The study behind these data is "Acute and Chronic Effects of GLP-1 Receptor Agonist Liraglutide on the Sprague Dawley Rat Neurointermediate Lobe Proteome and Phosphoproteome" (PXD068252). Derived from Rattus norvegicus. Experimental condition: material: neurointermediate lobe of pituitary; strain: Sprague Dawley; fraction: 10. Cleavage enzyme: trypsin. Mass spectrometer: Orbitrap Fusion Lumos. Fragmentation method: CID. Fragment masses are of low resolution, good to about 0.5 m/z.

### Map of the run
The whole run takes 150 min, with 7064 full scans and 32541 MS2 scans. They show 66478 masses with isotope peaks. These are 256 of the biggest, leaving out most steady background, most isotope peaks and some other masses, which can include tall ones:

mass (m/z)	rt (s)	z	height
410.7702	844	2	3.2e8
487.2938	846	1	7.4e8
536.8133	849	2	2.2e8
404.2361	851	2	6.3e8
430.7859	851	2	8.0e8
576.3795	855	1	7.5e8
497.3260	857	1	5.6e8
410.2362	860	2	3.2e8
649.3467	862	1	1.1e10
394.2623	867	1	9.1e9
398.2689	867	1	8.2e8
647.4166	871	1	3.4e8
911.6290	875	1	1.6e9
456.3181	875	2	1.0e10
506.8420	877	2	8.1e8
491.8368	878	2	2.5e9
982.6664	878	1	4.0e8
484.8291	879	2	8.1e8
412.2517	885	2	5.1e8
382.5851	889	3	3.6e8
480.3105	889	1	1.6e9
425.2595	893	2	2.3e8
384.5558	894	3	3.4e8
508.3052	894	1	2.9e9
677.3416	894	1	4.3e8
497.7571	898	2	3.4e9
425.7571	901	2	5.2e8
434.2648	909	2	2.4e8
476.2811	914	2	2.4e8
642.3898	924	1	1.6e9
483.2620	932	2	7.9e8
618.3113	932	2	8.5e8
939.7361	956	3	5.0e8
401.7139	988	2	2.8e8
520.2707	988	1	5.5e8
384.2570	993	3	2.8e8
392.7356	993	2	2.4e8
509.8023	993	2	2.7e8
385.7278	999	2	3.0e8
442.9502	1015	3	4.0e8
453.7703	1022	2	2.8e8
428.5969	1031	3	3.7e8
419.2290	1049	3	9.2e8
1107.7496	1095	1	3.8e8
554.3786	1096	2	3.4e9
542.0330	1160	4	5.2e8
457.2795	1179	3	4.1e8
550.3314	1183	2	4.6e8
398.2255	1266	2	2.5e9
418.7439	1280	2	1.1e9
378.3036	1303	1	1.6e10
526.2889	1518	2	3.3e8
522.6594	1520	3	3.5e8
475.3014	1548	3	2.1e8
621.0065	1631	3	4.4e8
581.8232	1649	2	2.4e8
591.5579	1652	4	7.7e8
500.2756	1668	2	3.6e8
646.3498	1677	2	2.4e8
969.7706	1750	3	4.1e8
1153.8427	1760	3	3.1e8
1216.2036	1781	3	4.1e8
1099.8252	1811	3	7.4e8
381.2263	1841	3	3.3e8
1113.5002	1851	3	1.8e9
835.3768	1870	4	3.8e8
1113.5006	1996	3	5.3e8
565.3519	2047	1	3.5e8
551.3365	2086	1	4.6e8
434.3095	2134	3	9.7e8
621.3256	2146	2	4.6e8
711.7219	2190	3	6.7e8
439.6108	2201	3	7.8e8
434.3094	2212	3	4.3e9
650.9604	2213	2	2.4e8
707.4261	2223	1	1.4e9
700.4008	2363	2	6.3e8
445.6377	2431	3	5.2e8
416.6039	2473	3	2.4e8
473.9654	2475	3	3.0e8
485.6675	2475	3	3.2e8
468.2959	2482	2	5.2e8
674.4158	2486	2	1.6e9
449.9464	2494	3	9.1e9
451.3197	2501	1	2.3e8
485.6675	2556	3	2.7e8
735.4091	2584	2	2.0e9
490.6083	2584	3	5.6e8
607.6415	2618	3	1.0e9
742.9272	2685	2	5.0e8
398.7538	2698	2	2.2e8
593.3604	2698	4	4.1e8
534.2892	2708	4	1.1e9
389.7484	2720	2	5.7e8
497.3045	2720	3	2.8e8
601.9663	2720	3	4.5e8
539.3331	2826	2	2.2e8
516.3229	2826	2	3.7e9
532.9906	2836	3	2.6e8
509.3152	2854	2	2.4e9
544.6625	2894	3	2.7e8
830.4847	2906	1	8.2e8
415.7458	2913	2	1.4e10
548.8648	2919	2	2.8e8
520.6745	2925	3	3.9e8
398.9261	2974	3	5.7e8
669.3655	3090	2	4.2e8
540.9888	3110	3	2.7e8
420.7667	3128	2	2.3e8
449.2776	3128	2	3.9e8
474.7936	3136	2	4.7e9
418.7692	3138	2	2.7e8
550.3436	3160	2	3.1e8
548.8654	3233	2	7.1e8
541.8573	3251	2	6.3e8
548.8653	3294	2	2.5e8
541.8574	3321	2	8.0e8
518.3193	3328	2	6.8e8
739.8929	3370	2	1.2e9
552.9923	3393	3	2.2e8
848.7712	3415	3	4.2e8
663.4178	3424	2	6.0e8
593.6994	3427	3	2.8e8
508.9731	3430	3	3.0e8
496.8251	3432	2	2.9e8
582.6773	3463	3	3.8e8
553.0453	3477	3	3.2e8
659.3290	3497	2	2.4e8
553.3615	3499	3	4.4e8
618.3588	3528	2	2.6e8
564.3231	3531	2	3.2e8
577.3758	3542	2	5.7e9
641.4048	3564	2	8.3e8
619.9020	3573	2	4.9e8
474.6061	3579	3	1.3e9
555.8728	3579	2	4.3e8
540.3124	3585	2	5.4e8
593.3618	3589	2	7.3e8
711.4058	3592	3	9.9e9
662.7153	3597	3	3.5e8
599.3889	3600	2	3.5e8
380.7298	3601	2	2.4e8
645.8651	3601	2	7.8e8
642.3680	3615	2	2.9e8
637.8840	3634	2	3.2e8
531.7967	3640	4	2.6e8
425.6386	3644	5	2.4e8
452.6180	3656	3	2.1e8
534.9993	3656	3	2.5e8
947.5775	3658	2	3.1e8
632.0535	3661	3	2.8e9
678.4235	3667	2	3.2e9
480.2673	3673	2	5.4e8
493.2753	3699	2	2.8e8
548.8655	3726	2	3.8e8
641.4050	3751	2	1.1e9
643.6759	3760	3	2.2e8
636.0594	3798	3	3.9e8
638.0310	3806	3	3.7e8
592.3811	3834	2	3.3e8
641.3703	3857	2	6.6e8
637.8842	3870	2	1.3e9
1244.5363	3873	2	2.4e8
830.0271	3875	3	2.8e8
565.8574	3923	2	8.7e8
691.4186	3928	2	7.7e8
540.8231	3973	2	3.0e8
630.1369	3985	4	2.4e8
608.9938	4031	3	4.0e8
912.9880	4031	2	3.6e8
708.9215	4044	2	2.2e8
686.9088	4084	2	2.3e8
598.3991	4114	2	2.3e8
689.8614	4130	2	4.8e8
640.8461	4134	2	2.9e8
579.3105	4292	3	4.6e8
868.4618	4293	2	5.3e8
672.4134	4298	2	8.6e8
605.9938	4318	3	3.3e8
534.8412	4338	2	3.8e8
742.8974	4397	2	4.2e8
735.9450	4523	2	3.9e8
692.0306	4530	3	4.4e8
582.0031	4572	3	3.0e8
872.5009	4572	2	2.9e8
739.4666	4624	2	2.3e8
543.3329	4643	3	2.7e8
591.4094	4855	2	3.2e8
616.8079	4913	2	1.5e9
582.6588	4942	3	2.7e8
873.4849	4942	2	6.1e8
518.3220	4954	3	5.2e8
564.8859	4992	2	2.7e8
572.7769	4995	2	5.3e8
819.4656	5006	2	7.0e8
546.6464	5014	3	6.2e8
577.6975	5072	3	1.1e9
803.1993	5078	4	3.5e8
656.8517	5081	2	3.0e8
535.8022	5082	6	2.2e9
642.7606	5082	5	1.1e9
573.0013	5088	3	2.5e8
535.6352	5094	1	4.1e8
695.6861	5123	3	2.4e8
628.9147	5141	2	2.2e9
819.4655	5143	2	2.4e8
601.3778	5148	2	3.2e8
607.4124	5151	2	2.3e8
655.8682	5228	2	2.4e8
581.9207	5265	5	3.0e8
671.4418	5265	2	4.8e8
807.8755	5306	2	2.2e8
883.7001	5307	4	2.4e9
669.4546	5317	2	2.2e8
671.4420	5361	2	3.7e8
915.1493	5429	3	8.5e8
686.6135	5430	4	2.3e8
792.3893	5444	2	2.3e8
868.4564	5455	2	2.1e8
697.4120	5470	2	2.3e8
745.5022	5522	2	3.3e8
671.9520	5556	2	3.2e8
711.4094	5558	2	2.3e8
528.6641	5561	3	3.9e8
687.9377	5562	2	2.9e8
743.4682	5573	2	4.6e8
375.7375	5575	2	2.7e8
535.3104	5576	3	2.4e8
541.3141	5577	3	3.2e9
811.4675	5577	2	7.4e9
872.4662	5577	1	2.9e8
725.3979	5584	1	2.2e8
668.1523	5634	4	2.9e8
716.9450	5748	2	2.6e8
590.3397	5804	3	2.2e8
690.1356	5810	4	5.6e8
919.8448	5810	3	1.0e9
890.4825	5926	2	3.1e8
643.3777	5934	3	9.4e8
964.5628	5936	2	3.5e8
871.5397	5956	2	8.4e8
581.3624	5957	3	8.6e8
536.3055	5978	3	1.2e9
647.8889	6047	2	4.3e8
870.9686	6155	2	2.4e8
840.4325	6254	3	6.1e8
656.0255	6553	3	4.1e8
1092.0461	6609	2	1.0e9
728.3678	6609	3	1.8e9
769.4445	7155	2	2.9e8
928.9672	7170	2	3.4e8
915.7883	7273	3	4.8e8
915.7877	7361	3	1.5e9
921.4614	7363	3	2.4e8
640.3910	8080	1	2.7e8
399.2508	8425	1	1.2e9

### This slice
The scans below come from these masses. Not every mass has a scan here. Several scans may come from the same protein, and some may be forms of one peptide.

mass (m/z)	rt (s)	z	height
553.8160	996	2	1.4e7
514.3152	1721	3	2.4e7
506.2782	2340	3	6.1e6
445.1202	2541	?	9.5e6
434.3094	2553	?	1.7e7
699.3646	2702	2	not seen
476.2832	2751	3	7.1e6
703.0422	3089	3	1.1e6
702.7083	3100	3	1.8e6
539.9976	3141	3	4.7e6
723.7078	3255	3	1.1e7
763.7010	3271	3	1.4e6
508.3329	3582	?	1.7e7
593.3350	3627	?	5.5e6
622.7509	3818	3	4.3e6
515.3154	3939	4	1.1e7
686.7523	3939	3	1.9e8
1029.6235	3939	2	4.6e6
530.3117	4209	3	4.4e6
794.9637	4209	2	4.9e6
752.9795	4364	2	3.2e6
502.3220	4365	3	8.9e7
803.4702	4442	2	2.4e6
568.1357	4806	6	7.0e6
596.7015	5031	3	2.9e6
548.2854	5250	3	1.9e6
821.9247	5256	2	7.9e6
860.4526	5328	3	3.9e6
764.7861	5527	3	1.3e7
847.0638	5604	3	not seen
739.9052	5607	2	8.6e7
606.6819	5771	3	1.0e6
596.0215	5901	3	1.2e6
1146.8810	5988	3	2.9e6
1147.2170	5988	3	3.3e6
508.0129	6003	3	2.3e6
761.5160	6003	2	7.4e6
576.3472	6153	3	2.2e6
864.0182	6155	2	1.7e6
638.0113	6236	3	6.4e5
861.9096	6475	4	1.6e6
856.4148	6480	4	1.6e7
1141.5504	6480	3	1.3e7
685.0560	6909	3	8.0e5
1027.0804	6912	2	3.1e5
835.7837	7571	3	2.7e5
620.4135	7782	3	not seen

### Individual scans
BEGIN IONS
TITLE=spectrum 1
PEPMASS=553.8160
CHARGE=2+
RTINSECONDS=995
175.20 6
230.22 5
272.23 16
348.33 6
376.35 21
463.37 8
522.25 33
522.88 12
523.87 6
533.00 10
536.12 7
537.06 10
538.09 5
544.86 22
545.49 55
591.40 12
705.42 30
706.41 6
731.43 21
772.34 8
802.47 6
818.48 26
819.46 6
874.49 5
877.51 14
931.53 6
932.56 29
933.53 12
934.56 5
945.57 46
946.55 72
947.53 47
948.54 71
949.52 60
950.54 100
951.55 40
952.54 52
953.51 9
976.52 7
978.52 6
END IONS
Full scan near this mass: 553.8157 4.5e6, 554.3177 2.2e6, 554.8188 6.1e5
What each peak is: y1 = 175.20, y6 = 731.43, b1 = 376.35, b2 = 463.37, b3 = 591.40, b4 = 705.42, b5 = 818.48, b6 = 932.56, y2-NH3 = 272.23, a1 = 348.33, parent-H2O²⁺ = 544.86, b4 isotope = 706.41, b5 isotope = 819.46, b6 isotope = 933.53
Best candidate: (+304.21)-ASQNINR (prob. 0.99)

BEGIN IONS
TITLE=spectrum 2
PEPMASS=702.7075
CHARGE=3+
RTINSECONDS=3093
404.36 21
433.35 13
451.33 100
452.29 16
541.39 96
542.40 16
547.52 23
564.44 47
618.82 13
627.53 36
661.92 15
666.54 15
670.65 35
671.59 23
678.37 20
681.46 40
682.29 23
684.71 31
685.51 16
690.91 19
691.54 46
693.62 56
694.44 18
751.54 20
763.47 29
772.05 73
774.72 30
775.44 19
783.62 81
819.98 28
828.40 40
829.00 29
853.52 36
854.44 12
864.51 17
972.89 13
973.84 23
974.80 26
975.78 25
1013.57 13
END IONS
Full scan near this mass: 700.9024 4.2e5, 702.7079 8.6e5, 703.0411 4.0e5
What each peak is: y1 = 451.33, y2 = 564.44, y3 = 693.62, y4 = 853.52, y5 = 1013.57, y8²⁺ = 678.37, y10²⁺ = 783.62, b1 = 404.36, b2 = 541.39, b4 = 751.54, b7²⁺ = 547.52, b8²⁺ = 627.53, b10²⁺ = 772.05, b11²⁺ = 828.40, y1-H2O or b5²⁺ = 433.35, y1 isotope = 452.29, b2 isotope = 542.40, y3 isotope = 694.44, y4 isotope = 854.44
Best candidate: (+304.21)-VHPLNNNC(+57.02)C(+57.02)EIK(+304.21) (prob. 0.99)

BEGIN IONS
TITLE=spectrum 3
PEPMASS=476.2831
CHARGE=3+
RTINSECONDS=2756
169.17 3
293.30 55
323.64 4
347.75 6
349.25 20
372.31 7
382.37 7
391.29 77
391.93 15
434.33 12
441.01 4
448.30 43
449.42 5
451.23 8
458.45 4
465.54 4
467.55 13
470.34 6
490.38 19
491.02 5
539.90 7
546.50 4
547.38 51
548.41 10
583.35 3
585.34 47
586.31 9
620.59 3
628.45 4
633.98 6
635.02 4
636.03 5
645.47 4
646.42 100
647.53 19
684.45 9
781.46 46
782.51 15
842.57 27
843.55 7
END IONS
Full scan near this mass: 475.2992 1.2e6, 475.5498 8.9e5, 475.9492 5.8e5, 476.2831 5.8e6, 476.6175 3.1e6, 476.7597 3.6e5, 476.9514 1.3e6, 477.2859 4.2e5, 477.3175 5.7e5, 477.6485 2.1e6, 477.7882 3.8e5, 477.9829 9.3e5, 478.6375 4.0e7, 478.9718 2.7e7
What each peak is: y3 = 349.25, y4 = 448.30, y5 = 585.34, y5²⁺ = 293.30, y6 = 684.45, y7 = 781.46, y7²⁺ = 391.29, y8²⁺ = 441.01, b1 = 434.33, b2 = 547.38, b3 = 646.42, b5 = 842.57, b6²⁺ = 490.38, b7²⁺ = 539.90, b8²⁺ = 583.35, y7-H2O²⁺ = 382.37, b3-H2O = 628.45, parent-H2O³⁺ = 470.34, y4 isotope = 449.42, b2 isotope = 548.41, y5 isotope = 586.31, b3 isotope = 647.53, y7 isotope = 782.51, b5 isotope = 843.55
Best candidate: (+304.21)-EIVPVHVSSR (prob. 0.99)

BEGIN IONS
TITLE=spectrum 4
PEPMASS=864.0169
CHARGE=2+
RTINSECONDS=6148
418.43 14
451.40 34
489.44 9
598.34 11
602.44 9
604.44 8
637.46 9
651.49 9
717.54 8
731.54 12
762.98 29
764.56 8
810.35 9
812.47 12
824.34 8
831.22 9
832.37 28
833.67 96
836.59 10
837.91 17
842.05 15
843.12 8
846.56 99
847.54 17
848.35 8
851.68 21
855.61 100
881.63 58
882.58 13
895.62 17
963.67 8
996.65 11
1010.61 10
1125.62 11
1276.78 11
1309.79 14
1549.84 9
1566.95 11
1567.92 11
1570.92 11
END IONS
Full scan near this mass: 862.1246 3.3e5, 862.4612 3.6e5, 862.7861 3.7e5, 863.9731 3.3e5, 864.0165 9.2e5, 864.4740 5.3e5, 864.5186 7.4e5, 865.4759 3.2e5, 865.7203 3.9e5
What each peak is: y1 = 451.40, y3 = 637.46, y5 = 881.63, y6 = 996.65, y7 = 1125.62, y9 = 1309.79, b1 = 418.43, b2 = 489.44, b3 = 602.44, b4 = 731.54, b5 = 846.56, b9 = 1276.78, b5 isotope = 847.54, y5 isotope = 882.58
Best candidate: (+304.21)-IAIEDPFSVK(+304.21) (prob. 0.99)

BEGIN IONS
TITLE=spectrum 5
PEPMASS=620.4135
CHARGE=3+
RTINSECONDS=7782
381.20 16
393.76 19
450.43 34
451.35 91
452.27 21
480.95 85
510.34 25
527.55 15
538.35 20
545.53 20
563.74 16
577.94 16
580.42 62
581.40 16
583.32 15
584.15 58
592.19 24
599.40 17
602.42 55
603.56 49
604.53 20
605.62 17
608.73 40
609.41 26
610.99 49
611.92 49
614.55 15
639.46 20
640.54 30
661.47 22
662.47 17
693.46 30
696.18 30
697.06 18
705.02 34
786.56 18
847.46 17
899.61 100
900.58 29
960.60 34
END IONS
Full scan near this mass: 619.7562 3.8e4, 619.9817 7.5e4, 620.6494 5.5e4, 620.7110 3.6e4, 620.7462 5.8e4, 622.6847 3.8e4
What each peak is: y1 = 451.35, y2 = 580.42, y3 = 693.46, y6 = 960.60, y6²⁺ = 480.95, y9²⁺ = 608.73, b5 = 786.56, b6 = 899.61, b6²⁺ = 450.43, b8²⁺ = 527.55, b9²⁺ = 584.15, b10²⁺ = 640.54, b11²⁺ = 705.02, y9-H2O²⁺ = 599.40, b11-H2O²⁺ = 696.18, parent-H2O³⁺ = 614.55, y1 isotope = 452.27, y2 isotope = 581.40, b6 isotope = 900.58
Best candidate: (+304.21)-LLLAAIPGLLEK(+304.21) (prob. 0.99)

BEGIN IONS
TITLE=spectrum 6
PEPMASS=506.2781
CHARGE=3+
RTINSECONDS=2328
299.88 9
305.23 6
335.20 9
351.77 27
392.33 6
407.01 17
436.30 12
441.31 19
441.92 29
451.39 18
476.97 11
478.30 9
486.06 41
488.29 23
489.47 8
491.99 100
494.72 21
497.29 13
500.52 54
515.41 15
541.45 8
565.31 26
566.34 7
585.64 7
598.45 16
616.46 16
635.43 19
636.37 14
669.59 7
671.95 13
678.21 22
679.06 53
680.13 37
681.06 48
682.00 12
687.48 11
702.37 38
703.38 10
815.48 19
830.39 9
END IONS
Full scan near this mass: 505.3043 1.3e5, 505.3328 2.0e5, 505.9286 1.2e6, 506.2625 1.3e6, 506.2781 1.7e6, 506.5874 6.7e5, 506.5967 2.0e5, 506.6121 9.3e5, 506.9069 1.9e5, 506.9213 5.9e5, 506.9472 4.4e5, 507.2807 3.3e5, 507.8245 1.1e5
What each peak is: y3 = 436.30, y4 = 565.31, y5 = 702.37, y5²⁺ = 351.77, y6 = 830.39, y7²⁺ = 451.39, b2 = 515.41, b3 = 616.46, b4 = 687.48, b5 = 815.48, b6²⁺ = 476.97, b7²⁺ = 541.45, b9²⁺ = 671.95, y2-NH3 = 305.23, b4-H2O = 669.59, b3-H2O or b8²⁺ = 598.45, parent-H2O³⁺ = 500.52, y4 isotope = 566.34, y5 isotope = 703.38
Best candidate: (+304.21)-PLTAQHENFR (prob. 0.99)

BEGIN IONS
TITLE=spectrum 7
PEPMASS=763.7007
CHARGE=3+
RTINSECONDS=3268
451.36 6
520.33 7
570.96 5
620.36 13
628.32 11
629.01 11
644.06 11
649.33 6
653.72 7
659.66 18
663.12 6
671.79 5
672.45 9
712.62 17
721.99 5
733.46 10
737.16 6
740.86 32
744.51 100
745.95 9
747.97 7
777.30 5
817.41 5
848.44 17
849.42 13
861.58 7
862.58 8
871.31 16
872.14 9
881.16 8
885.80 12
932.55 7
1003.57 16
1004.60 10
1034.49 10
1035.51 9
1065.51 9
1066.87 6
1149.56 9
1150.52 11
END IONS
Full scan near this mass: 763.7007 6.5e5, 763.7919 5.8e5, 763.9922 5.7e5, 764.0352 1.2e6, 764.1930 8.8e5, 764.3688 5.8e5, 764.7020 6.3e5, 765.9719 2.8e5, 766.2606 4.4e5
What each peak is: y4 = 520.33, y5 = 649.33, y6 = 777.30, y7 = 848.44, y9 = 1034.49, y10 = 1149.56, y11²⁺ = 644.06, y16²⁺ = 871.31, b3 = 620.36, b4 = 733.46, b5 = 861.58, b6 = 932.55, b7 = 1003.57, b8²⁺ = 570.96, b9²⁺ = 628.32, b10²⁺ = 671.79, b14²⁺ = 885.80, b11-H2O²⁺ = 712.62, b12-H2O²⁺ = 747.97, b7 isotope = 1004.60
Best candidate: (+304.21)-N(+0.98)EAIQAAHDSVAQEGQC(+57.02)R (prob. 0.95)

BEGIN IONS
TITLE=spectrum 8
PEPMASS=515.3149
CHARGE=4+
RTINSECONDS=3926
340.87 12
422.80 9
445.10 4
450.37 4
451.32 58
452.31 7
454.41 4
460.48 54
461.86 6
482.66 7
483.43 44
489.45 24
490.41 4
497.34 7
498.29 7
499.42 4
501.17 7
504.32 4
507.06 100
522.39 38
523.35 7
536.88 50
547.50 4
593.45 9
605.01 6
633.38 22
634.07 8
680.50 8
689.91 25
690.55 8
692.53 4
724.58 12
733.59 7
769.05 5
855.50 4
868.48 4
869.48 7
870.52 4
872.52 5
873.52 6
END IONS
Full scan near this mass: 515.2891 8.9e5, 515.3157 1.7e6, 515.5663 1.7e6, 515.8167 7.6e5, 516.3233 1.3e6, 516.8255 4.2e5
What each peak is: y1 = 451.32, y2 = 522.39, y3 = 593.45, y4 = 680.50, y4²⁺ = 340.87, y7²⁺ = 483.43, b5²⁺ = 605.01, b6²⁺ = 633.38, b7²⁺ = 689.91, b8²⁺ = 733.59, b9²⁺ = 769.05, b8-H2O²⁺ = 724.58, y1 isotope = 452.31, y2 isotope = 523.35
Best candidate: (+304.21)-NLK(+304.21)EDGISAAK(+304.21) (prob. 0.99)

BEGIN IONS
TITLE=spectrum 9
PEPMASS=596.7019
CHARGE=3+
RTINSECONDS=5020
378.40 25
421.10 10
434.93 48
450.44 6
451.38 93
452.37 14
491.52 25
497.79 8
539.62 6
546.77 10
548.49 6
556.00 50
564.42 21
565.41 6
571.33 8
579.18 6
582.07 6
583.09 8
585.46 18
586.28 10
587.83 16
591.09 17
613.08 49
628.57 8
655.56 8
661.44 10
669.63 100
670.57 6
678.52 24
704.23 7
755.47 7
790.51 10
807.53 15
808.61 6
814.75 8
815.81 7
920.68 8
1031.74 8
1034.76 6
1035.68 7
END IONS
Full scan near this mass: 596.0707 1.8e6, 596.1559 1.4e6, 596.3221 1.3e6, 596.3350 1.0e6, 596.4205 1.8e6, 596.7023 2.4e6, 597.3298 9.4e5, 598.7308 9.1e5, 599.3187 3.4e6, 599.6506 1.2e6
What each peak is: y1 = 451.38, y2 = 564.42, y3 = 678.52, y4 = 807.53, y5 = 920.68, b2 = 571.33, b4 = 755.47, b4²⁺ = 378.40, b5²⁺ = 434.93, b6²⁺ = 491.52, b7²⁺ = 556.00, b8²⁺ = 613.08, b9²⁺ = 669.63, y3-NH3 = 661.44, y4-NH3 = 790.51, parent-H2O³⁺ = 591.09, y1 isotope = 452.37, y2 isotope = 565.41, y4 isotope = 808.61
Best candidate: (+304.21)-EHLAILENIK(+304.21) (prob. 0.99)

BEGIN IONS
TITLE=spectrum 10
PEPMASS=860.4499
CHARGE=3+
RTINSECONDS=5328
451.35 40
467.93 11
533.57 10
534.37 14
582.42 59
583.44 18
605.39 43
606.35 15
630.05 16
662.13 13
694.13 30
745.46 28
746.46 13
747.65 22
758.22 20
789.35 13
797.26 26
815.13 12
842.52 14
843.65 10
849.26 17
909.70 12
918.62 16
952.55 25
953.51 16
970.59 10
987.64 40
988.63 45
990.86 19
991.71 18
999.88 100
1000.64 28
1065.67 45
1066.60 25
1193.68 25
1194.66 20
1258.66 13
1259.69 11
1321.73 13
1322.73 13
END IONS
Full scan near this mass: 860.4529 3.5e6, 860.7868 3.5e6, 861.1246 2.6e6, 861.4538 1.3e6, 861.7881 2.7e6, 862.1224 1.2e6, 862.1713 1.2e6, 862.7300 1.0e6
What each peak is: y1 = 451.35, y2 = 582.42, y3 = 745.46, y5 = 987.64, y8 = 1258.66, y8²⁺ = 630.05, y9²⁺ = 694.13, y10²⁺ = 758.22, b2 = 534.37, b3 = 605.39, b5 = 789.35, b6 = 952.55, b7 = 1065.67, b8 = 1193.68, b9 = 1321.73, b11²⁺ = 747.65, b12²⁺ = 797.26, b15²⁺ = 999.88, y4-NH3 = 842.52, y5-NH3 = 970.59, y2 isotope = 583.44, b3 isotope = 606.35, y3 isotope = 746.46, b6 isotope = 953.51, b7 isotope = 1066.60, b8 isotope = 1194.66, y8 isotope = 1259.69, b9 isotope = 1322.73
Best candidate: (+304.21)-TQAPSYLQQN(+0.98)GVQNYMK(+304.21) (prob. 0.85); or (+304.21)-TQAPSYLQQNGVQN(+0.98)YMK(+304.21) (prob. 0.05)
The fragments leave the site open.

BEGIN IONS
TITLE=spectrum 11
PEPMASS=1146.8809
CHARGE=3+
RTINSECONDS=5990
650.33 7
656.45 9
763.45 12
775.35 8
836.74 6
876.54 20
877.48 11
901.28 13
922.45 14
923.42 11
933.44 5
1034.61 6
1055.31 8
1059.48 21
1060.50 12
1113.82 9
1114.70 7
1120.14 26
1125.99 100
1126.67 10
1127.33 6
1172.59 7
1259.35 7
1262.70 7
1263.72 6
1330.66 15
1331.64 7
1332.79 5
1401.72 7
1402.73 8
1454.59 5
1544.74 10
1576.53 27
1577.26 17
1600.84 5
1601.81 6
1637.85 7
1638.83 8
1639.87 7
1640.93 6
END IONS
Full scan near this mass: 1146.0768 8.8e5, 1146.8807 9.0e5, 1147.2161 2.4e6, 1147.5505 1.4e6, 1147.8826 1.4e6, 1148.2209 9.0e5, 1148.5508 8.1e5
What each peak is: y6 = 775.35, y7 = 922.45, y8 = 1059.48, y9 = 1172.59, y11 = 1330.66, y12 = 1401.72, y14 = 1600.84, y16²⁺ = 901.28, b3 = 650.33, b4 = 763.45, b5 = 876.54, b6 = 933.44, b7 = 1034.61, b9 = 1262.70, b12 = 1638.83, b17²⁺ = 1055.31, b21²⁺ = 1259.35, b26²⁺ = 1576.53, b5 isotope = 877.48, y8 isotope = 1060.50, b9 isotope = 1263.72, y11 isotope = 1331.64, b12 isotope = 1639.87
Best candidate: (+304.21)-ESELLGTDLM(+15.99)NDEAAQAGTLHFNEEDLR (prob. 0.99)

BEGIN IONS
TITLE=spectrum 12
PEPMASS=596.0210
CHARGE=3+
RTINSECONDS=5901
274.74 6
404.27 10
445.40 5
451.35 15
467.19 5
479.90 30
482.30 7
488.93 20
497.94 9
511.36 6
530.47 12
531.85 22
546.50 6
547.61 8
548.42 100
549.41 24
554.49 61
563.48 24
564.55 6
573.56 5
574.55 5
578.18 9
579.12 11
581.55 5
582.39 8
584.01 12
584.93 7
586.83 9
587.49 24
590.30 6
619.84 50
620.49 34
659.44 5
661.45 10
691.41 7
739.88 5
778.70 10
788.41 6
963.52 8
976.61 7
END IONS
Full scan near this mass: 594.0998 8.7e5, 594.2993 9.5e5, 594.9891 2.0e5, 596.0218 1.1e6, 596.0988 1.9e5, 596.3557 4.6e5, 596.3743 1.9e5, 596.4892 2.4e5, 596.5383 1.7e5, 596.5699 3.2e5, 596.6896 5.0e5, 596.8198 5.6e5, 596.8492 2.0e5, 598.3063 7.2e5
What each peak is: y1 = 451.35, y2 = 548.42, y2²⁺ = 274.74, y3 = 661.45, b7²⁺ = 497.94, b8²⁺ = 563.48, b9²⁺ = 619.84, y2-H2O = 530.47, y6-NH3 = 963.52, b5-H2O = 788.41, b6-H2O²⁺ = 445.40, b7-H2O = 976.61, b7-H2O²⁺ = 488.93, b8-H2O²⁺ = 554.49, b10-H2O²⁺ = 659.44, parent-H2O³⁺ = 590.30, y2 isotope = 549.41
Best candidate: (+304.21)-MVALSTSMLPK(+304.21) (prob. 0.90)

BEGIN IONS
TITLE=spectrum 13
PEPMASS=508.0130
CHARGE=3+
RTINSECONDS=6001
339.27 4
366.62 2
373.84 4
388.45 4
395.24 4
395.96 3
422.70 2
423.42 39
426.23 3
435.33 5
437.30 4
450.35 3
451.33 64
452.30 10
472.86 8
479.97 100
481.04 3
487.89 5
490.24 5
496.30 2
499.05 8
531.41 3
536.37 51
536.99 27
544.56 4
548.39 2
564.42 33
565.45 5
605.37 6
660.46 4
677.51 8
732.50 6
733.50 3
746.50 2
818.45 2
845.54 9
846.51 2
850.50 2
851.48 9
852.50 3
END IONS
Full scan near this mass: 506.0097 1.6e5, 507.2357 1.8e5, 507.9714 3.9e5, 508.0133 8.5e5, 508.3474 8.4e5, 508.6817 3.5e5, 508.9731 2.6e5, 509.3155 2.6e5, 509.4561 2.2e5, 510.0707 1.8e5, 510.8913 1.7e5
What each peak is: y1 = 451.33, y2 = 564.42, y3 = 677.51, b4 = 746.50, b4²⁺ = 373.84, b5 = 845.54, b5²⁺ = 423.42, b6²⁺ = 479.97, b7²⁺ = 536.37, y3-NH3 = 660.46, a3 = 605.37, y1 isotope = 452.30, y2 isotope = 565.45, b5 isotope = 846.51
Best candidate: (+304.21)-SQLIVLLK(+304.21) (prob. 0.99)

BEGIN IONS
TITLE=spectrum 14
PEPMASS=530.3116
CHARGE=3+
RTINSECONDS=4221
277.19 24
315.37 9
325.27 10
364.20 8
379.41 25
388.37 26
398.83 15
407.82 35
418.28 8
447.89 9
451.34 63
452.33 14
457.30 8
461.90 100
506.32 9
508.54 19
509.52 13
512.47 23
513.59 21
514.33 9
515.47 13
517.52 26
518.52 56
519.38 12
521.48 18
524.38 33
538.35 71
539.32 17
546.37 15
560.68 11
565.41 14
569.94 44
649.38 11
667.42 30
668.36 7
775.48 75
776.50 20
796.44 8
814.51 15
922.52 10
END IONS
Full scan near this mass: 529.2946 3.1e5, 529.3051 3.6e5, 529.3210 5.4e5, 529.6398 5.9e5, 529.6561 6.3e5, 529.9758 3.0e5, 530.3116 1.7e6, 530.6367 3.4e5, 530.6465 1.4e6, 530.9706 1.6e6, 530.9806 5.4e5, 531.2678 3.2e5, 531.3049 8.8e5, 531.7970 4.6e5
What each peak is: y1 = 451.34, y2 = 538.35, y3 = 667.42, y4 = 814.51, y4²⁺ = 407.82, b1 = 418.28, b2 = 546.37, b4 = 775.48, b4²⁺ = 388.37, b5 = 922.52, b5²⁺ = 461.90, b7²⁺ = 569.94, y3-H2O = 649.38, y4-H2O = 796.44, y4-H2O²⁺ = 398.83, b4-H2O²⁺ = 379.41, b6-H2O²⁺ = 517.52, a2 = 518.52, parent-H2O³⁺ = 524.38, y1 isotope = 452.33, y2 isotope = 539.32, y3 isotope = 668.36, b4 isotope = 776.50
Best candidate: (+304.21)-IQTQFESK(+304.21) (prob. 0.99)

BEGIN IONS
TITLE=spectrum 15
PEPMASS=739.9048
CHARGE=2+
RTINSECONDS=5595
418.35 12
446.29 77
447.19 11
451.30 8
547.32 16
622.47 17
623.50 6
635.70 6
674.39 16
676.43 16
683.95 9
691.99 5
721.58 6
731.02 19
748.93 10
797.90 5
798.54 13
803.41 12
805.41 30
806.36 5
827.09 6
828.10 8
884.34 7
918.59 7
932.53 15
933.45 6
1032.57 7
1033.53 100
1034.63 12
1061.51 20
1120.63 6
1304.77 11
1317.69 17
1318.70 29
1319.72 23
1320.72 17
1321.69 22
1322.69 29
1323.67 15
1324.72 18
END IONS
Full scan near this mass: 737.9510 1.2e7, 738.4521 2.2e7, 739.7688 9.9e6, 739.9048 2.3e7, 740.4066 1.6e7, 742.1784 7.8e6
What each peak is: y4 = 446.29, y6 = 674.39, y7 = 803.41, y8 = 932.53, y9 = 1061.51, b1 = 418.35, b2 = 547.32, b3 = 676.43, b4 = 805.41, b5 = 918.59, b6 = 1033.53, b7 = 1120.63, b9 = 1304.77, parent-H2O²⁺ = 731.02, y4 isotope = 447.19, b4 isotope = 806.36, y8 isotope = 933.45, b6 isotope = 1034.63
Best candidate: (+304.21)-LEEEIDSLAR (prob. 0.99)

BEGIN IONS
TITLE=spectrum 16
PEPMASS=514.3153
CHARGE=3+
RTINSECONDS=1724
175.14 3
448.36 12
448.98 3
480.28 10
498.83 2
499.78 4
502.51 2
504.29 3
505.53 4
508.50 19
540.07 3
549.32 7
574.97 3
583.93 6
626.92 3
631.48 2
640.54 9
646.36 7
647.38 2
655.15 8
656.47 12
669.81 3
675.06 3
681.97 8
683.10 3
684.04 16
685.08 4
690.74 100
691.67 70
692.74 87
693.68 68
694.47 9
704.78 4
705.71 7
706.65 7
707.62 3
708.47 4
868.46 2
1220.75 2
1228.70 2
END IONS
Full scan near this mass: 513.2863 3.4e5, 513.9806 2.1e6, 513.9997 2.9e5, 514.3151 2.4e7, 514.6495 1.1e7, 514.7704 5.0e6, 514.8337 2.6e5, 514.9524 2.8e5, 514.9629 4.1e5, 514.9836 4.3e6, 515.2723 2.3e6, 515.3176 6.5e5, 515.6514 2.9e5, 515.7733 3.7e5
What each peak is: y1 = 175.14, y5 = 549.32, y6 = 646.36, y7²⁺ = 540.07, b3²⁺ = 448.36, b6²⁺ = 583.93, b7²⁺ = 640.54, b8²⁺ = 684.04, b6-H2O²⁺ = 574.97, b8-H2O²⁺ = 675.06, parent-H2O³⁺ = 508.50, y6 isotope = 647.38
Best candidate: (+304.21)-GTK(+304.21)PSSLSR (prob. 0.90)

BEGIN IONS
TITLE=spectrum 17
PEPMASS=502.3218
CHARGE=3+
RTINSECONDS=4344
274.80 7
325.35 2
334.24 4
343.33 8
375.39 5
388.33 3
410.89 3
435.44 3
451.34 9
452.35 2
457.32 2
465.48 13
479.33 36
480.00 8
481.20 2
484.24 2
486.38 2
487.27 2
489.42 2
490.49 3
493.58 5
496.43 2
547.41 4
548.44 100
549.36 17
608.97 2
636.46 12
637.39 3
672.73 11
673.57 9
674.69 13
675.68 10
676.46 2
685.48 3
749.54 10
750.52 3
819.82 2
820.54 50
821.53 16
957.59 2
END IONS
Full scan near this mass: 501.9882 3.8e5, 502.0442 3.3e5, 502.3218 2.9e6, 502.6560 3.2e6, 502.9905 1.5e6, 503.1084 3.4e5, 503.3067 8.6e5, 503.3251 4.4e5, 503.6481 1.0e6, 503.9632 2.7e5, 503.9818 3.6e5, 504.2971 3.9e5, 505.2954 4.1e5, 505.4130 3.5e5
What each peak is: y1 = 451.34, y2 = 548.44, y2²⁺ = 274.80, y3 = 685.48, y3²⁺ = 343.33, y5²⁺ = 435.44, b2 = 489.42, b3 = 636.46, b4 = 749.54, b4²⁺ = 375.39, b5 = 820.54, b5²⁺ = 410.89, b6 = 957.59, b6²⁺ = 479.33, y1 isotope = 452.35, y2 isotope = 549.36, b3 isotope = 637.39, b4 isotope = 750.52, b5 isotope = 821.53
Best candidate: (+304.21)-LAFIAHPK(+304.21) (prob. 0.99)

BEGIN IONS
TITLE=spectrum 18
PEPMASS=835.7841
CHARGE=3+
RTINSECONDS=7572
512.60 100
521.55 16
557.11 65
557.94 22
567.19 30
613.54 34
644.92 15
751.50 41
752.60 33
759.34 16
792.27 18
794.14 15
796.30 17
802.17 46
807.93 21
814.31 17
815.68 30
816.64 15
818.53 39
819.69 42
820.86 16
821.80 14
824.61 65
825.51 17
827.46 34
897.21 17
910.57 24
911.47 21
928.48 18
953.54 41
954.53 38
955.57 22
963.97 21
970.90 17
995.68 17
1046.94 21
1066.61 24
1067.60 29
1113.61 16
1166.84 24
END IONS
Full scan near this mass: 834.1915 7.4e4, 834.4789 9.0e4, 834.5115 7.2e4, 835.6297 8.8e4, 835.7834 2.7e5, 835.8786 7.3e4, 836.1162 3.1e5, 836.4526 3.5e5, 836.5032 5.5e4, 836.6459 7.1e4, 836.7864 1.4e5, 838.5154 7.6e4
What each peak is: y6 = 751.50, y8 = 953.54, y9 = 1066.61, b4 = 827.46, b5 = 928.48, b8²⁺ = 613.54, b5-H2O = 910.57
Best candidate: (+304.21)-FDPYTLAIDVLDSPHTIQR (prob. 0.90)

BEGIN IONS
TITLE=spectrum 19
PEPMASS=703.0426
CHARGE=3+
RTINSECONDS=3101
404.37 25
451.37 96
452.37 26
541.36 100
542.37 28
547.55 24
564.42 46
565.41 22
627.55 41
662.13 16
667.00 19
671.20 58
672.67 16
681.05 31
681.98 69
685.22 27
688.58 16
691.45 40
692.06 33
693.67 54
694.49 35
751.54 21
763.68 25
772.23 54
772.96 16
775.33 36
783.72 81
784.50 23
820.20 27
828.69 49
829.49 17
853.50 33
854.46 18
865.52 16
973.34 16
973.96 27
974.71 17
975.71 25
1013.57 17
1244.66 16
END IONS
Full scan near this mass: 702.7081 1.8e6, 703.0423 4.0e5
What each peak is: y1 = 451.37, y2 = 564.42, y3 = 693.67, y4 = 853.50, y5 = 1013.57, y10²⁺ = 783.72, b1 = 404.37, b2 = 541.36, b4 = 751.54, b5 = 865.52, b7²⁺ = 547.55, b8²⁺ = 627.55, b10²⁺ = 772.23, b11²⁺ = 828.69, y1 isotope = 452.37, b2 isotope = 542.37, y2 isotope = 565.41, y4 isotope = 854.46
Best candidate: (+304.21)-VHPLNNNC(+57.02)C(+57.02)EIK(+304.21) selected as M+1 (prob. 0.99)

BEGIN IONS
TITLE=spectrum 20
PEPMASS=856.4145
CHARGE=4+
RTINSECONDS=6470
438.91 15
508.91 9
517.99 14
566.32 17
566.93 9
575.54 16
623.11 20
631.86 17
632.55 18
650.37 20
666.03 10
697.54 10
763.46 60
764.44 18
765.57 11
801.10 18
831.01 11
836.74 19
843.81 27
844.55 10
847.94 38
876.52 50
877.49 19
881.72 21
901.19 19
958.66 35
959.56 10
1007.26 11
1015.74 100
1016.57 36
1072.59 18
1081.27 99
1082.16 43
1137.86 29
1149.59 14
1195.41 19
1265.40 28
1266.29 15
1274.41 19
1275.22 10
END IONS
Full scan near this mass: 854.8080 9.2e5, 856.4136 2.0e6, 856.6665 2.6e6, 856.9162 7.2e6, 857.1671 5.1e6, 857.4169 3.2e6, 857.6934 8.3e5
Compared with scan 11, this peptide measures about 15.99 Da lighter. Recurring here: scan 11's b3, b4, b5 and y16²⁺.
What each peak is: y11²⁺ = 666.03, y14²⁺ = 801.10, y15²⁺ = 836.74, y16²⁺ = 901.19, y17²⁺ = 958.66, y18²⁺ = 1015.74, y19²⁺ = 1081.27, y20²⁺ = 1137.86, y21²⁺ = 1195.41, y22³⁺ = 831.01, y23²⁺ = 1274.41, b3 = 650.37, b4 = 763.46, b5 = 876.52, b7²⁺ = 517.99, b8 = 1149.59, b4 isotope = 764.44, b5 isotope = 877.49
Best candidate: (+304.21)-ESELLGTDLMNDEAAQAGTLHFNEEDLR (prob. 0.99)

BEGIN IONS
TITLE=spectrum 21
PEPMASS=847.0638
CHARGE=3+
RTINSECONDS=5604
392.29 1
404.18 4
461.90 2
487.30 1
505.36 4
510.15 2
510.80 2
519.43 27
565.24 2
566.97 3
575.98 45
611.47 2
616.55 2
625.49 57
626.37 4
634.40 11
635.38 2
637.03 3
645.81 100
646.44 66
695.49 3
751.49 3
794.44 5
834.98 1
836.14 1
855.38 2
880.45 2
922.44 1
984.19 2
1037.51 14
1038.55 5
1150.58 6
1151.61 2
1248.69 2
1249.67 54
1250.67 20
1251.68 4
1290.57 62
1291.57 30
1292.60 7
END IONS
What each peak is: y4 = 565.24, y10 = 1290.57, y10²⁺ = 645.81, y11²⁺ = 695.49, b1 = 392.29, b2 = 505.36, b3 = 634.40, b4 = 794.44, b5 = 922.44, b6 = 1037.51, b6²⁺ = 519.43, b7 = 1150.58, b7²⁺ = 575.98, b8 = 1249.67, b8²⁺ = 625.49, b3 isotope = 635.38, b6 isotope = 1038.55, b7 isotope = 1151.61, b8 isotope = 1250.67, y10 isotope = 1291.57
Best candidate: (+304.21)-SLEC(+57.02)QDLVPPSEEWETC(+57.02)R (prob. 0.99)

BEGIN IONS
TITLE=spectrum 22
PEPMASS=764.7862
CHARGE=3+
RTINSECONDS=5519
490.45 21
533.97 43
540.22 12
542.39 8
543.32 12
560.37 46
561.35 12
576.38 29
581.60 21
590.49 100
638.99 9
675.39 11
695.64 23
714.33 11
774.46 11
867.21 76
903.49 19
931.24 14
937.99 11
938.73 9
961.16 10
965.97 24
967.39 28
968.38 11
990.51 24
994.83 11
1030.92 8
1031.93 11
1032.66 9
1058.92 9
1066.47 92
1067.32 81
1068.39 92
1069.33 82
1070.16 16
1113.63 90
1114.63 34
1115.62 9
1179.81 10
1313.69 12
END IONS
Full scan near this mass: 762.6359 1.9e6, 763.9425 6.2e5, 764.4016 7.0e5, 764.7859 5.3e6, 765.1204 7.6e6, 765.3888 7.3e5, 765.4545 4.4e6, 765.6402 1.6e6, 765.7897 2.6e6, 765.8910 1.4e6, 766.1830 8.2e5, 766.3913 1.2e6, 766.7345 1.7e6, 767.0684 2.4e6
What each peak is: y5 = 560.37, y6 = 675.39, y7 = 774.46, y8 = 903.49, y10 = 1113.63, y12 = 1313.69, y14²⁺ = 937.99, b3²⁺ = 490.45, b4²⁺ = 533.97, b5 = 1179.81, b5²⁺ = 590.49, b6²⁺ = 638.99, b7²⁺ = 695.64, b10²⁺ = 867.21, b11²⁺ = 931.24, y5-H2O = 542.39, y5-NH3 = 543.32, y5 isotope = 561.35, y10 isotope = 1114.63
Best candidate: (+304.21)-LK(+304.21)ESLPIEVDQLSGR (prob. 0.99)

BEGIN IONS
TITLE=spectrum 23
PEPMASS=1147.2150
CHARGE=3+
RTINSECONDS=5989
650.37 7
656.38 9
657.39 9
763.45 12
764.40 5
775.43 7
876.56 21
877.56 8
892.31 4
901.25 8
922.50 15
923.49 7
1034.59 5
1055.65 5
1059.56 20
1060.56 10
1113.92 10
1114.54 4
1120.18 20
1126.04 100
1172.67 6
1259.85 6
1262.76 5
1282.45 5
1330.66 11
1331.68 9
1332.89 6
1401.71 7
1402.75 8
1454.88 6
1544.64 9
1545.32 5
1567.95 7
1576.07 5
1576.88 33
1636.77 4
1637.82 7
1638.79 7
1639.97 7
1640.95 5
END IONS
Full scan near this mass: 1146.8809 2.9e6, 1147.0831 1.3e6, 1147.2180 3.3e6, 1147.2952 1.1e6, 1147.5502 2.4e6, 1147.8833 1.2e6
What each peak is: y6 = 775.43, y7 = 922.50, y8 = 1059.56, y9 = 1172.67, y11 = 1330.66, y12 = 1401.71, y16²⁺ = 901.25, b3 = 650.37, b4 = 763.45, b5 = 876.56, b7 = 1034.59, b9 = 1262.76, b4 isotope = 764.40, b5 isotope = 877.56, y7 isotope = 923.49, y8 isotope = 1060.56, y11 isotope = 1331.68
Best candidate: (+304.21)-ESELLGTDLM(+15.99)NDEAAQAGTLHFNEEDLR selected as M+1 (prob. 0.55); or (+304.21)-ESELLGTDLM(+15.99)N(+0.98)DEAAQAGTLHFNEEDLR (prob. 0.20); or (+304.21)-ESELLGTDLM(+15.99)NDEAAQ(+0.98)AGTLHFNEEDLR (prob. 0.10); or something unlisted (prob. 0.15)

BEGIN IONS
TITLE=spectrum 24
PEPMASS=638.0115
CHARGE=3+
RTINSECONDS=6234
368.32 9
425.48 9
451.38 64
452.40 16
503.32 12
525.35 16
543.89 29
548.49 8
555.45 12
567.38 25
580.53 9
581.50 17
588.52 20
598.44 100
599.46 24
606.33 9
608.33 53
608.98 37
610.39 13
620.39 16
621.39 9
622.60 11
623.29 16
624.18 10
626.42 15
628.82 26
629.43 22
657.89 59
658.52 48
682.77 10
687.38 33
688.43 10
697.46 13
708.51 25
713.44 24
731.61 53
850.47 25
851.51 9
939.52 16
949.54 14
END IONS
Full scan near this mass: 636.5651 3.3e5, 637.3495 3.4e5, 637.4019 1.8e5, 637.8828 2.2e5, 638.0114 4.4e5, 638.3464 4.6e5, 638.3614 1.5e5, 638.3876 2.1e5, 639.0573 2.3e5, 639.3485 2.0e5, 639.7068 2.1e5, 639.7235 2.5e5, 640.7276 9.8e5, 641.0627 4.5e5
What each peak is: y1 = 451.38, y2 = 598.44, y3 = 697.46, b3 = 713.44, b5 = 939.52, b6²⁺ = 543.89, b7²⁺ = 608.33, b8²⁺ = 657.89, b9²⁺ = 731.61, y2-NH3 = 581.50, a2 = 525.35, y1 isotope = 452.40, y2 isotope = 599.46
Best candidate: (+304.21)-TFC(+57.02)PEFEVFK(+304.21) (prob. 0.99)

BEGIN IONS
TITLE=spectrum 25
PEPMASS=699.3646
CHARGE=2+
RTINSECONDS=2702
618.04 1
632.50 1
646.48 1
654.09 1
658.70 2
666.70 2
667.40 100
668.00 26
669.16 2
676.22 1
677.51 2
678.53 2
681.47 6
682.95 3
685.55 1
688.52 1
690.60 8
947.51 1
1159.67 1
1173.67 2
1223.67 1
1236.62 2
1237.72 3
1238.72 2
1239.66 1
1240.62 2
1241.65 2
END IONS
What each peak is: no ion series assigned
Best candidate: (+304.21)-QQM(+15.99)LC(+57.02)LER (prob. 0.90)

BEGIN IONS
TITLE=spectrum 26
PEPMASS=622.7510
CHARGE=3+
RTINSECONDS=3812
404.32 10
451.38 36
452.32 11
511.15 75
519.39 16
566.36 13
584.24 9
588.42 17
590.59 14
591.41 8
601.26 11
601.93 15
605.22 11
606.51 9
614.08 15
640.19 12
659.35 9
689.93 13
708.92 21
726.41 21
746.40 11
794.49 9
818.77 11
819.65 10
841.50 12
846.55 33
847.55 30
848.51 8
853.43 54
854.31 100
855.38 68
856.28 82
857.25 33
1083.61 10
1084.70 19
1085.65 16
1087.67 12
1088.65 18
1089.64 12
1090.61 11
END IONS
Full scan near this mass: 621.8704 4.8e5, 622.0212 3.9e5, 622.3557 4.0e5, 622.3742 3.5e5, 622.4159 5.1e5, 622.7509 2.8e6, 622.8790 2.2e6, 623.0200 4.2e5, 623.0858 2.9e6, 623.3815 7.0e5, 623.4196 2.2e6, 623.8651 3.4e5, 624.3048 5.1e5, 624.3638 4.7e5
What each peak is: y1 = 451.38, y5 = 846.55, y6²⁺ = 640.19, y7²⁺ = 689.93, y8²⁺ = 746.40, b3 = 588.42, b4²⁺ = 511.15, b7²⁺ = 659.35, b8²⁺ = 708.92, y1 isotope = 452.32
Best candidate: (+304.21)-ALVK(+304.21)PQAVK(+304.21) (prob. 0.98)

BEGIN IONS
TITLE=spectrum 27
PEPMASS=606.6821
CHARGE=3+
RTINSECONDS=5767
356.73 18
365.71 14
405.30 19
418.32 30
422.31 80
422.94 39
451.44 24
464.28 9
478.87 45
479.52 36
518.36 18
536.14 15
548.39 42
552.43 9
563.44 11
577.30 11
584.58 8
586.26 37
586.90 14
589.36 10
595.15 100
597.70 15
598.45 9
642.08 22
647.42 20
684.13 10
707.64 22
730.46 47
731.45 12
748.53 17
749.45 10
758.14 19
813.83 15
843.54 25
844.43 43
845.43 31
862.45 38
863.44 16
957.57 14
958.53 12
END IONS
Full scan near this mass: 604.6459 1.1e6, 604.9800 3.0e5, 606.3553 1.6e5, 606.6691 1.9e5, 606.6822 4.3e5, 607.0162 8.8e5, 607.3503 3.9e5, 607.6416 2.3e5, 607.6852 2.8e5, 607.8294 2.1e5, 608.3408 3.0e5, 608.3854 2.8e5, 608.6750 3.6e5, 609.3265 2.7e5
What each peak is: y3 = 405.30, y4 = 518.36, y5 = 647.42, y6 = 748.53, y7 = 862.45, b1 = 418.32, b4 = 730.46, b5 = 843.54, b6²⁺ = 478.87, b8²⁺ = 586.26, b10²⁺ = 707.64, b11²⁺ = 758.14, y8-H2O = 957.57, b9-H2O²⁺ = 642.08, b4 isotope = 731.45, y6 isotope = 749.45, y7 isotope = 863.44
Best candidate: (+304.21)-IPSQLLNTELTER (prob. 0.99)

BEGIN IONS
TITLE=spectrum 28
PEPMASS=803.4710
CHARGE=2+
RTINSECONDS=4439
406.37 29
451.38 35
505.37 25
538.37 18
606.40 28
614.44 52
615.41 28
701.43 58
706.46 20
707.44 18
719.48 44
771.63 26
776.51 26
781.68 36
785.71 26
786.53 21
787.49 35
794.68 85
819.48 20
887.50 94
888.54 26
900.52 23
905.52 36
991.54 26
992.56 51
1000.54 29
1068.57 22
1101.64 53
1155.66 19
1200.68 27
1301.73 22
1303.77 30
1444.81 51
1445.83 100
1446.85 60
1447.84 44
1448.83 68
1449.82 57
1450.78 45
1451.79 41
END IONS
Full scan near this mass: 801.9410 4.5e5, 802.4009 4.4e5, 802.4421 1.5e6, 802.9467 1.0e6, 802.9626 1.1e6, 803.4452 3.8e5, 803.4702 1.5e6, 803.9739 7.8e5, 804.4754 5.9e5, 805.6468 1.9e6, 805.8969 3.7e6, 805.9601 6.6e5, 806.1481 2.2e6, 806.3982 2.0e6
What each peak is: y1 = 451.38, y2 = 538.37, y3 = 701.43, y5 = 887.50, y6 = 1000.54, y7 = 1101.64, y8 = 1200.68, b1 = 406.37, b2 = 505.37, b3 = 606.40, b4 = 719.48, b5 = 776.51, b6 = 905.52, b7 = 1068.57, b8 = 1155.66, parent-H2O²⁺ = 794.68, y5 isotope = 888.54
Best candidate: (+304.21)-TVTIGEYSK(+304.21) (prob. 0.99)

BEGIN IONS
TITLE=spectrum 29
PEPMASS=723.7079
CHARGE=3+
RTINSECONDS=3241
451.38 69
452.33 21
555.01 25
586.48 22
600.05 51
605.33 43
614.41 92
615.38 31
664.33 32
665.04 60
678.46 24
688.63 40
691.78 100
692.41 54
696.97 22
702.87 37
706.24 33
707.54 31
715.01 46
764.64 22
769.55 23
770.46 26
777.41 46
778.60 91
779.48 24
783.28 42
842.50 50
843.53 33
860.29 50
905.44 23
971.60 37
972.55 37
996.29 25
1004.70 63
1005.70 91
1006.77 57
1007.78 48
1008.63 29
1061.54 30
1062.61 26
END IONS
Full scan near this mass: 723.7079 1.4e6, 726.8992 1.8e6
What each peak is: y1 = 451.38, y2 = 614.41, y4 = 842.50, y5 = 971.60, y9²⁺ = 696.97, y11²⁺ = 783.28, b3 = 605.33, b5 = 777.41, b6 = 905.44, b8 = 1061.54, b9²⁺ = 600.05, b10²⁺ = 664.33, b12²⁺ = 778.60, b13²⁺ = 860.29, b12-H2O²⁺ = 769.55, y1 isotope = 452.33, y2 isotope = 615.38, y4 isotope = 843.53
Best candidate: (+304.21)-GQDGDQVGHEDLYK(+304.21) (prob. 0.99)

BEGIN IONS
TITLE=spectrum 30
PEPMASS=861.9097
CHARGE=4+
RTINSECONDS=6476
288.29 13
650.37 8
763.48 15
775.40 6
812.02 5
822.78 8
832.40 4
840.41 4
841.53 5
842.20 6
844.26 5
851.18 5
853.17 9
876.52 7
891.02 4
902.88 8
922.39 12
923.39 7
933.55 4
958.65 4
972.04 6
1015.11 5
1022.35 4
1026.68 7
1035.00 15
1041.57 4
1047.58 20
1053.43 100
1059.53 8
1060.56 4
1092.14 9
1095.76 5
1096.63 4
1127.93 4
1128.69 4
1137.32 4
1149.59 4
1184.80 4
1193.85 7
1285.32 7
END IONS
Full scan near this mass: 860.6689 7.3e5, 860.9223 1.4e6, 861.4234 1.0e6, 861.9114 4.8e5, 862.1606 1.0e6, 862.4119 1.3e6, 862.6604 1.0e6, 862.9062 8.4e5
What each peak is: y2 = 288.29, y6 = 775.40, y7 = 922.39, y8 = 1059.53, y18²⁺ = 1026.68, y19²⁺ = 1092.14, y23²⁺ = 1285.32, b3 = 650.37, b4 = 763.48, b5 = 876.52, b6 = 933.55, b8 = 1149.59, b12²⁺ = 822.78, b15²⁺ = 958.65, b19²⁺ = 1137.32, b20²⁺ = 1193.85, b26³⁺ = 1053.43, y8-H2O = 1041.57, b20-H2O²⁺ = 1184.80, y7 isotope = 923.39, y8 isotope = 1060.56
Best candidate: (+304.21)-ESELLGTDLMNDEAAQAGTLHFNEEDLR and a sodium ion in place of a proton (+21.982 Da), position not fixed by the fragments (prob. 0.40); or something unlisted (prob. 0.60)

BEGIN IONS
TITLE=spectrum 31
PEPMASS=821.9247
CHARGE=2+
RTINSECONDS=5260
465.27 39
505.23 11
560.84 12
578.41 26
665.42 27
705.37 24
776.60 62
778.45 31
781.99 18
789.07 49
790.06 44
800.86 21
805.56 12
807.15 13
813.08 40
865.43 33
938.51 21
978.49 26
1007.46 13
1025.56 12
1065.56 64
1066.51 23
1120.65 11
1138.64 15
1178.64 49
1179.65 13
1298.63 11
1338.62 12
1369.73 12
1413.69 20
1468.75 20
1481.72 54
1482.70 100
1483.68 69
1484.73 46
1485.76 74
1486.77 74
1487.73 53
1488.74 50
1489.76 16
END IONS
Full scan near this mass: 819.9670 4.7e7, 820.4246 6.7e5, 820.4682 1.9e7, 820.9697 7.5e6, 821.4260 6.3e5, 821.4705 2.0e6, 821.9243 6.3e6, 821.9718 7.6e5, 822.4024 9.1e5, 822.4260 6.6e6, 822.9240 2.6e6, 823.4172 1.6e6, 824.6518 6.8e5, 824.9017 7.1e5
What each peak is: y4 = 505.23, y6 = 705.37, y7 = 865.43, y8 = 978.49, y9 = 1065.56, y10 = 1178.64, b1 = 465.27, b2 = 578.41, b3 = 665.42, b4 = 778.45, b5 = 938.51, b6 = 1025.56, b7 = 1138.64, b8 = 1298.63, b9 = 1369.73, b10 = 1468.75, b6-H2O = 1007.46, b7-H2O = 1120.65, parent-H2O²⁺ = 813.08, y9 isotope = 1066.51, y10 isotope = 1179.65
Best candidate: (+304.21)-C(+57.02)LSLC(+57.02)SLC(+57.02)AVR (prob. 0.99)

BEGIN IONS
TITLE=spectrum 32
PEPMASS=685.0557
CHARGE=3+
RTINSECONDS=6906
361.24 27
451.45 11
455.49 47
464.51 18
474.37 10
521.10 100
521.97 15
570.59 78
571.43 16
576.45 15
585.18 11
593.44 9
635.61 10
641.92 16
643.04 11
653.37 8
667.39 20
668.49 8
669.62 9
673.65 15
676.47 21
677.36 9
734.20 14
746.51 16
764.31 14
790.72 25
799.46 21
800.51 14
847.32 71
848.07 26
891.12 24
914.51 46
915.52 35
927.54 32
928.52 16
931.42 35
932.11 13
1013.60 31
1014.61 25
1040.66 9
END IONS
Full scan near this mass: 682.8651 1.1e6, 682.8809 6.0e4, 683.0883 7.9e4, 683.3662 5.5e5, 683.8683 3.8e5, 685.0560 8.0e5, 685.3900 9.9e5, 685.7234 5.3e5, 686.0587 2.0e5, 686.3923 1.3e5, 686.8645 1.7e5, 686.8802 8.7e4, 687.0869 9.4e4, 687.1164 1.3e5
What each peak is: y3 = 361.24, y4 = 474.37, y7 = 799.46, y8 = 914.51, y9 = 1013.60, b6 = 927.54, b7 = 1040.66, b8²⁺ = 570.59, b11²⁺ = 734.20, b12²⁺ = 790.72, b13²⁺ = 847.32, y6-NH3 = 667.39, b5-H2O = 746.51, b10-H2O²⁺ = 676.47, y6-NH3 isotope = 668.49, b6 isotope = 928.52, y9 isotope = 1014.61
Best candidate: (+304.21)-TTGLSYLVDDPLLSVR (prob. 0.99)

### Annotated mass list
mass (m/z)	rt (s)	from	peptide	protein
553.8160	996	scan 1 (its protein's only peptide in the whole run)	(+304.21)-ASQNINR	Ig-like domain-containing protein (A0ABK0L4E2) (rests on one peptide)
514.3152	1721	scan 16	(+304.21)-GTK(+304.21)PSSLSR	Th
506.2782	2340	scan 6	(+304.21)-PLTAQHENFR	Uchl1
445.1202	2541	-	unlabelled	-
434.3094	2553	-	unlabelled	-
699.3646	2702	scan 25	(+304.21)-QQM(+15.99)LC(+57.02)LER	Npdc1
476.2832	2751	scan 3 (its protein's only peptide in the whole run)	(+304.21)-EIVPVHVSSR	Acat2 (rests on one peptide)
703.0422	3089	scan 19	(+304.21)-VHPLNNNC(+57.02)C(+57.02)EIK(+304.21) selected as M+1	Fndc3c1
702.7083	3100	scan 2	(+304.21)-VHPLNNNC(+57.02)C(+57.02)EIK(+304.21)	Fndc3c1
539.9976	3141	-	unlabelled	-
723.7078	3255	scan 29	(+304.21)-GQDGDQVGHEDLYK(+304.21)	Pdyn
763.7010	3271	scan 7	(+304.21)-N(+0.98)EAIQAAHDSVAQEGQC(+57.02)R	Uchl1
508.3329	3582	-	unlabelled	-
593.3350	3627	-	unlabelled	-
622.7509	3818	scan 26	(+304.21)-ALVK(+304.21)PQAVK(+304.21)	Rpl29
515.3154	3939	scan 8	(+304.21)-NLK(+304.21)EDGISAAK(+304.21)	Gnao1
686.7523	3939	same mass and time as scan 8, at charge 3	(+304.21)-NLK(+304.21)EDGISAAK(+304.21)	Gnao1
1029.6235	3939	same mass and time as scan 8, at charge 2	(+304.21)-NLK(+304.21)EDGISAAK(+304.21)	Gnao1
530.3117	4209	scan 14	(+304.21)-IQTQFESK(+304.21)	Gnao1
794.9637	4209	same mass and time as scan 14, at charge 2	(+304.21)-IQTQFESK(+304.21)	Gnao1
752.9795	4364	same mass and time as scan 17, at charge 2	(+304.21)-LAFIAHPK(+304.21)	Rpl29
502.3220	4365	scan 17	(+304.21)-LAFIAHPK(+304.21)	Rpl29
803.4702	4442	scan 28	(+304.21)-TVTIGEYSK(+304.21)	Fndc3c1
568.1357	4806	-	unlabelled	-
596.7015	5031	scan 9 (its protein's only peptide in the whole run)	(+304.21)-EHLAILENIK(+304.21)	Ube2q2l (rests on one peptide)
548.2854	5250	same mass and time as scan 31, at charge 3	(+304.21)-C(+57.02)LSLC(+57.02)SLC(+57.02)AVR	Pdyn
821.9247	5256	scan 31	(+304.21)-C(+57.02)LSLC(+57.02)SLC(+57.02)AVR	Pdyn
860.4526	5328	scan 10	(+304.21)-TQAPSYLQQN(+0.98)GVQNYMK(+304.21) (site uncertain)	Cul5
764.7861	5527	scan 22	(+304.21)-LK(+304.21)ESLPIEVDQLSGR	Oxr1
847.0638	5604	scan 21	(+304.21)-SLEC(+57.02)QDLVPPSEEWETC(+57.02)R	Pdyn
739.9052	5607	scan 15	(+304.21)-LEEEIDSLAR	Npdc1
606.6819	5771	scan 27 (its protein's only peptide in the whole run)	(+304.21)-IPSQLLNTELTER	Pxdn (rests on one peptide)
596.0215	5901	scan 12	(+304.21)-MVALSTSMLPK(+304.21)	Qtrt1
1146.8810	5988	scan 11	(+304.21)-ESELLGTDLM(+15.99)NDEAAQAGTLHFNEEDLR	Pdyn
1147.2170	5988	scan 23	(+304.21)-ESELLGTDLM(+15.99)NDEAAQAGTLHFNEEDLR selected as M+1 (uncertain)	Pdyn, if the peptide is right
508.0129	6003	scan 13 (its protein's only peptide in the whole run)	(+304.21)-SQLIVLLK(+304.21)	Clcn7 (rests on one peptide)
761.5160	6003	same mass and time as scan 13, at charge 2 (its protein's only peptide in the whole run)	(+304.21)-SQLIVLLK(+304.21)	Clcn7 (rests on one peptide)
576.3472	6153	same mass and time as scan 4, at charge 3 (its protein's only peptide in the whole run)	(+304.21)-IAIEDPFSVK(+304.21)	Tut4 (rests on one peptide)
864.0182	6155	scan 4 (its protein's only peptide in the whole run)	(+304.21)-IAIEDPFSVK(+304.21)	Tut4 (rests on one peptide)
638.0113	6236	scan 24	(+304.21)-TFC(+57.02)PEFEVFK(+304.21)	Oxr1
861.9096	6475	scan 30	(+304.21)-ESELLGTDLMNDEAAQAGTLHFNEEDLR with a sodium ion in place of a proton (+21.982 Da) (unlocalised) (only a guess)	Pdyn, if the peptide is right
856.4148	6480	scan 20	(+304.21)-ESELLGTDLMNDEAAQAGTLHFNEEDLR	Pdyn
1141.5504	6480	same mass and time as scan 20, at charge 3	(+304.21)-ESELLGTDLMNDEAAQAGTLHFNEEDLR	Pdyn
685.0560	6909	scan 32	(+304.21)-TTGLSYLVDDPLLSVR	Kcnd3
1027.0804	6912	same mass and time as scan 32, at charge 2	(+304.21)-TTGLSYLVDDPLLSVR	Kcnd3
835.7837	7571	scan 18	(+304.21)-FDPYTLAIDVLDSPHTIQR	Th
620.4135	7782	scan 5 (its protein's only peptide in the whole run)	(+304.21)-LLLAAIPGLLEK(+304.21)	Tapbp (rests on one peptide)

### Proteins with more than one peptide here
- Scans 2, 19 and 28: 2 peptides of Fibronectin type III domain containing 3C1 (Fndc3c1, A0ABK0LZY0). These scans cover residues 222-230 and 1212-1223 of its 1360 residues.
- Scans 6 and 7: 2 peptides of Ubiquitin carboxyl-terminal hydrolase isozyme L1 (Uchl1, Q00981). These scans cover residues 54-63 and 136-153 of its 223 residues.
- Scans 8 and 14: 2 peptides of Guanine nucleotide-binding protein G(o) subunit alpha (Gnao1, P59215). These scans cover residues 22-32 and 304-311 of its 354 residues.
- Scans 11, 20, 21, 29 and 31: 4 peptides of Proenkephalin-B (Pdyn, P06300). These scans cover residues 23-33, 47-64, 133-160 and 187-200 of its 248 residues. Scans 23 and 30 may belong here too.
- Scans 15 and 25: 2 peptides of Neural proliferation differentiation and control protein 1 (Npdc1, A0A8I6AS12). These scans cover residues 112-121 and 279-286 of its 348 residues.
- Scans 16 and 18: 2 peptides of Tyrosine 3-monooxygenase (Th, P04177). These scans cover residues 91-99 and 460-478 of its 498 residues.
- Scans 17 and 26: 2 peptides of Large ribosomal subunit protein eL29 (Rpl29, P25886). These scans cover residues 74-82 and 96-103 of its 156 residues.
- Scans 22 and 24: 2 peptides of Oxidation resistance protein 1 (Oxr1, Q4V8B0). These scans cover residues 275-289 and 764-773 of its 839 residues.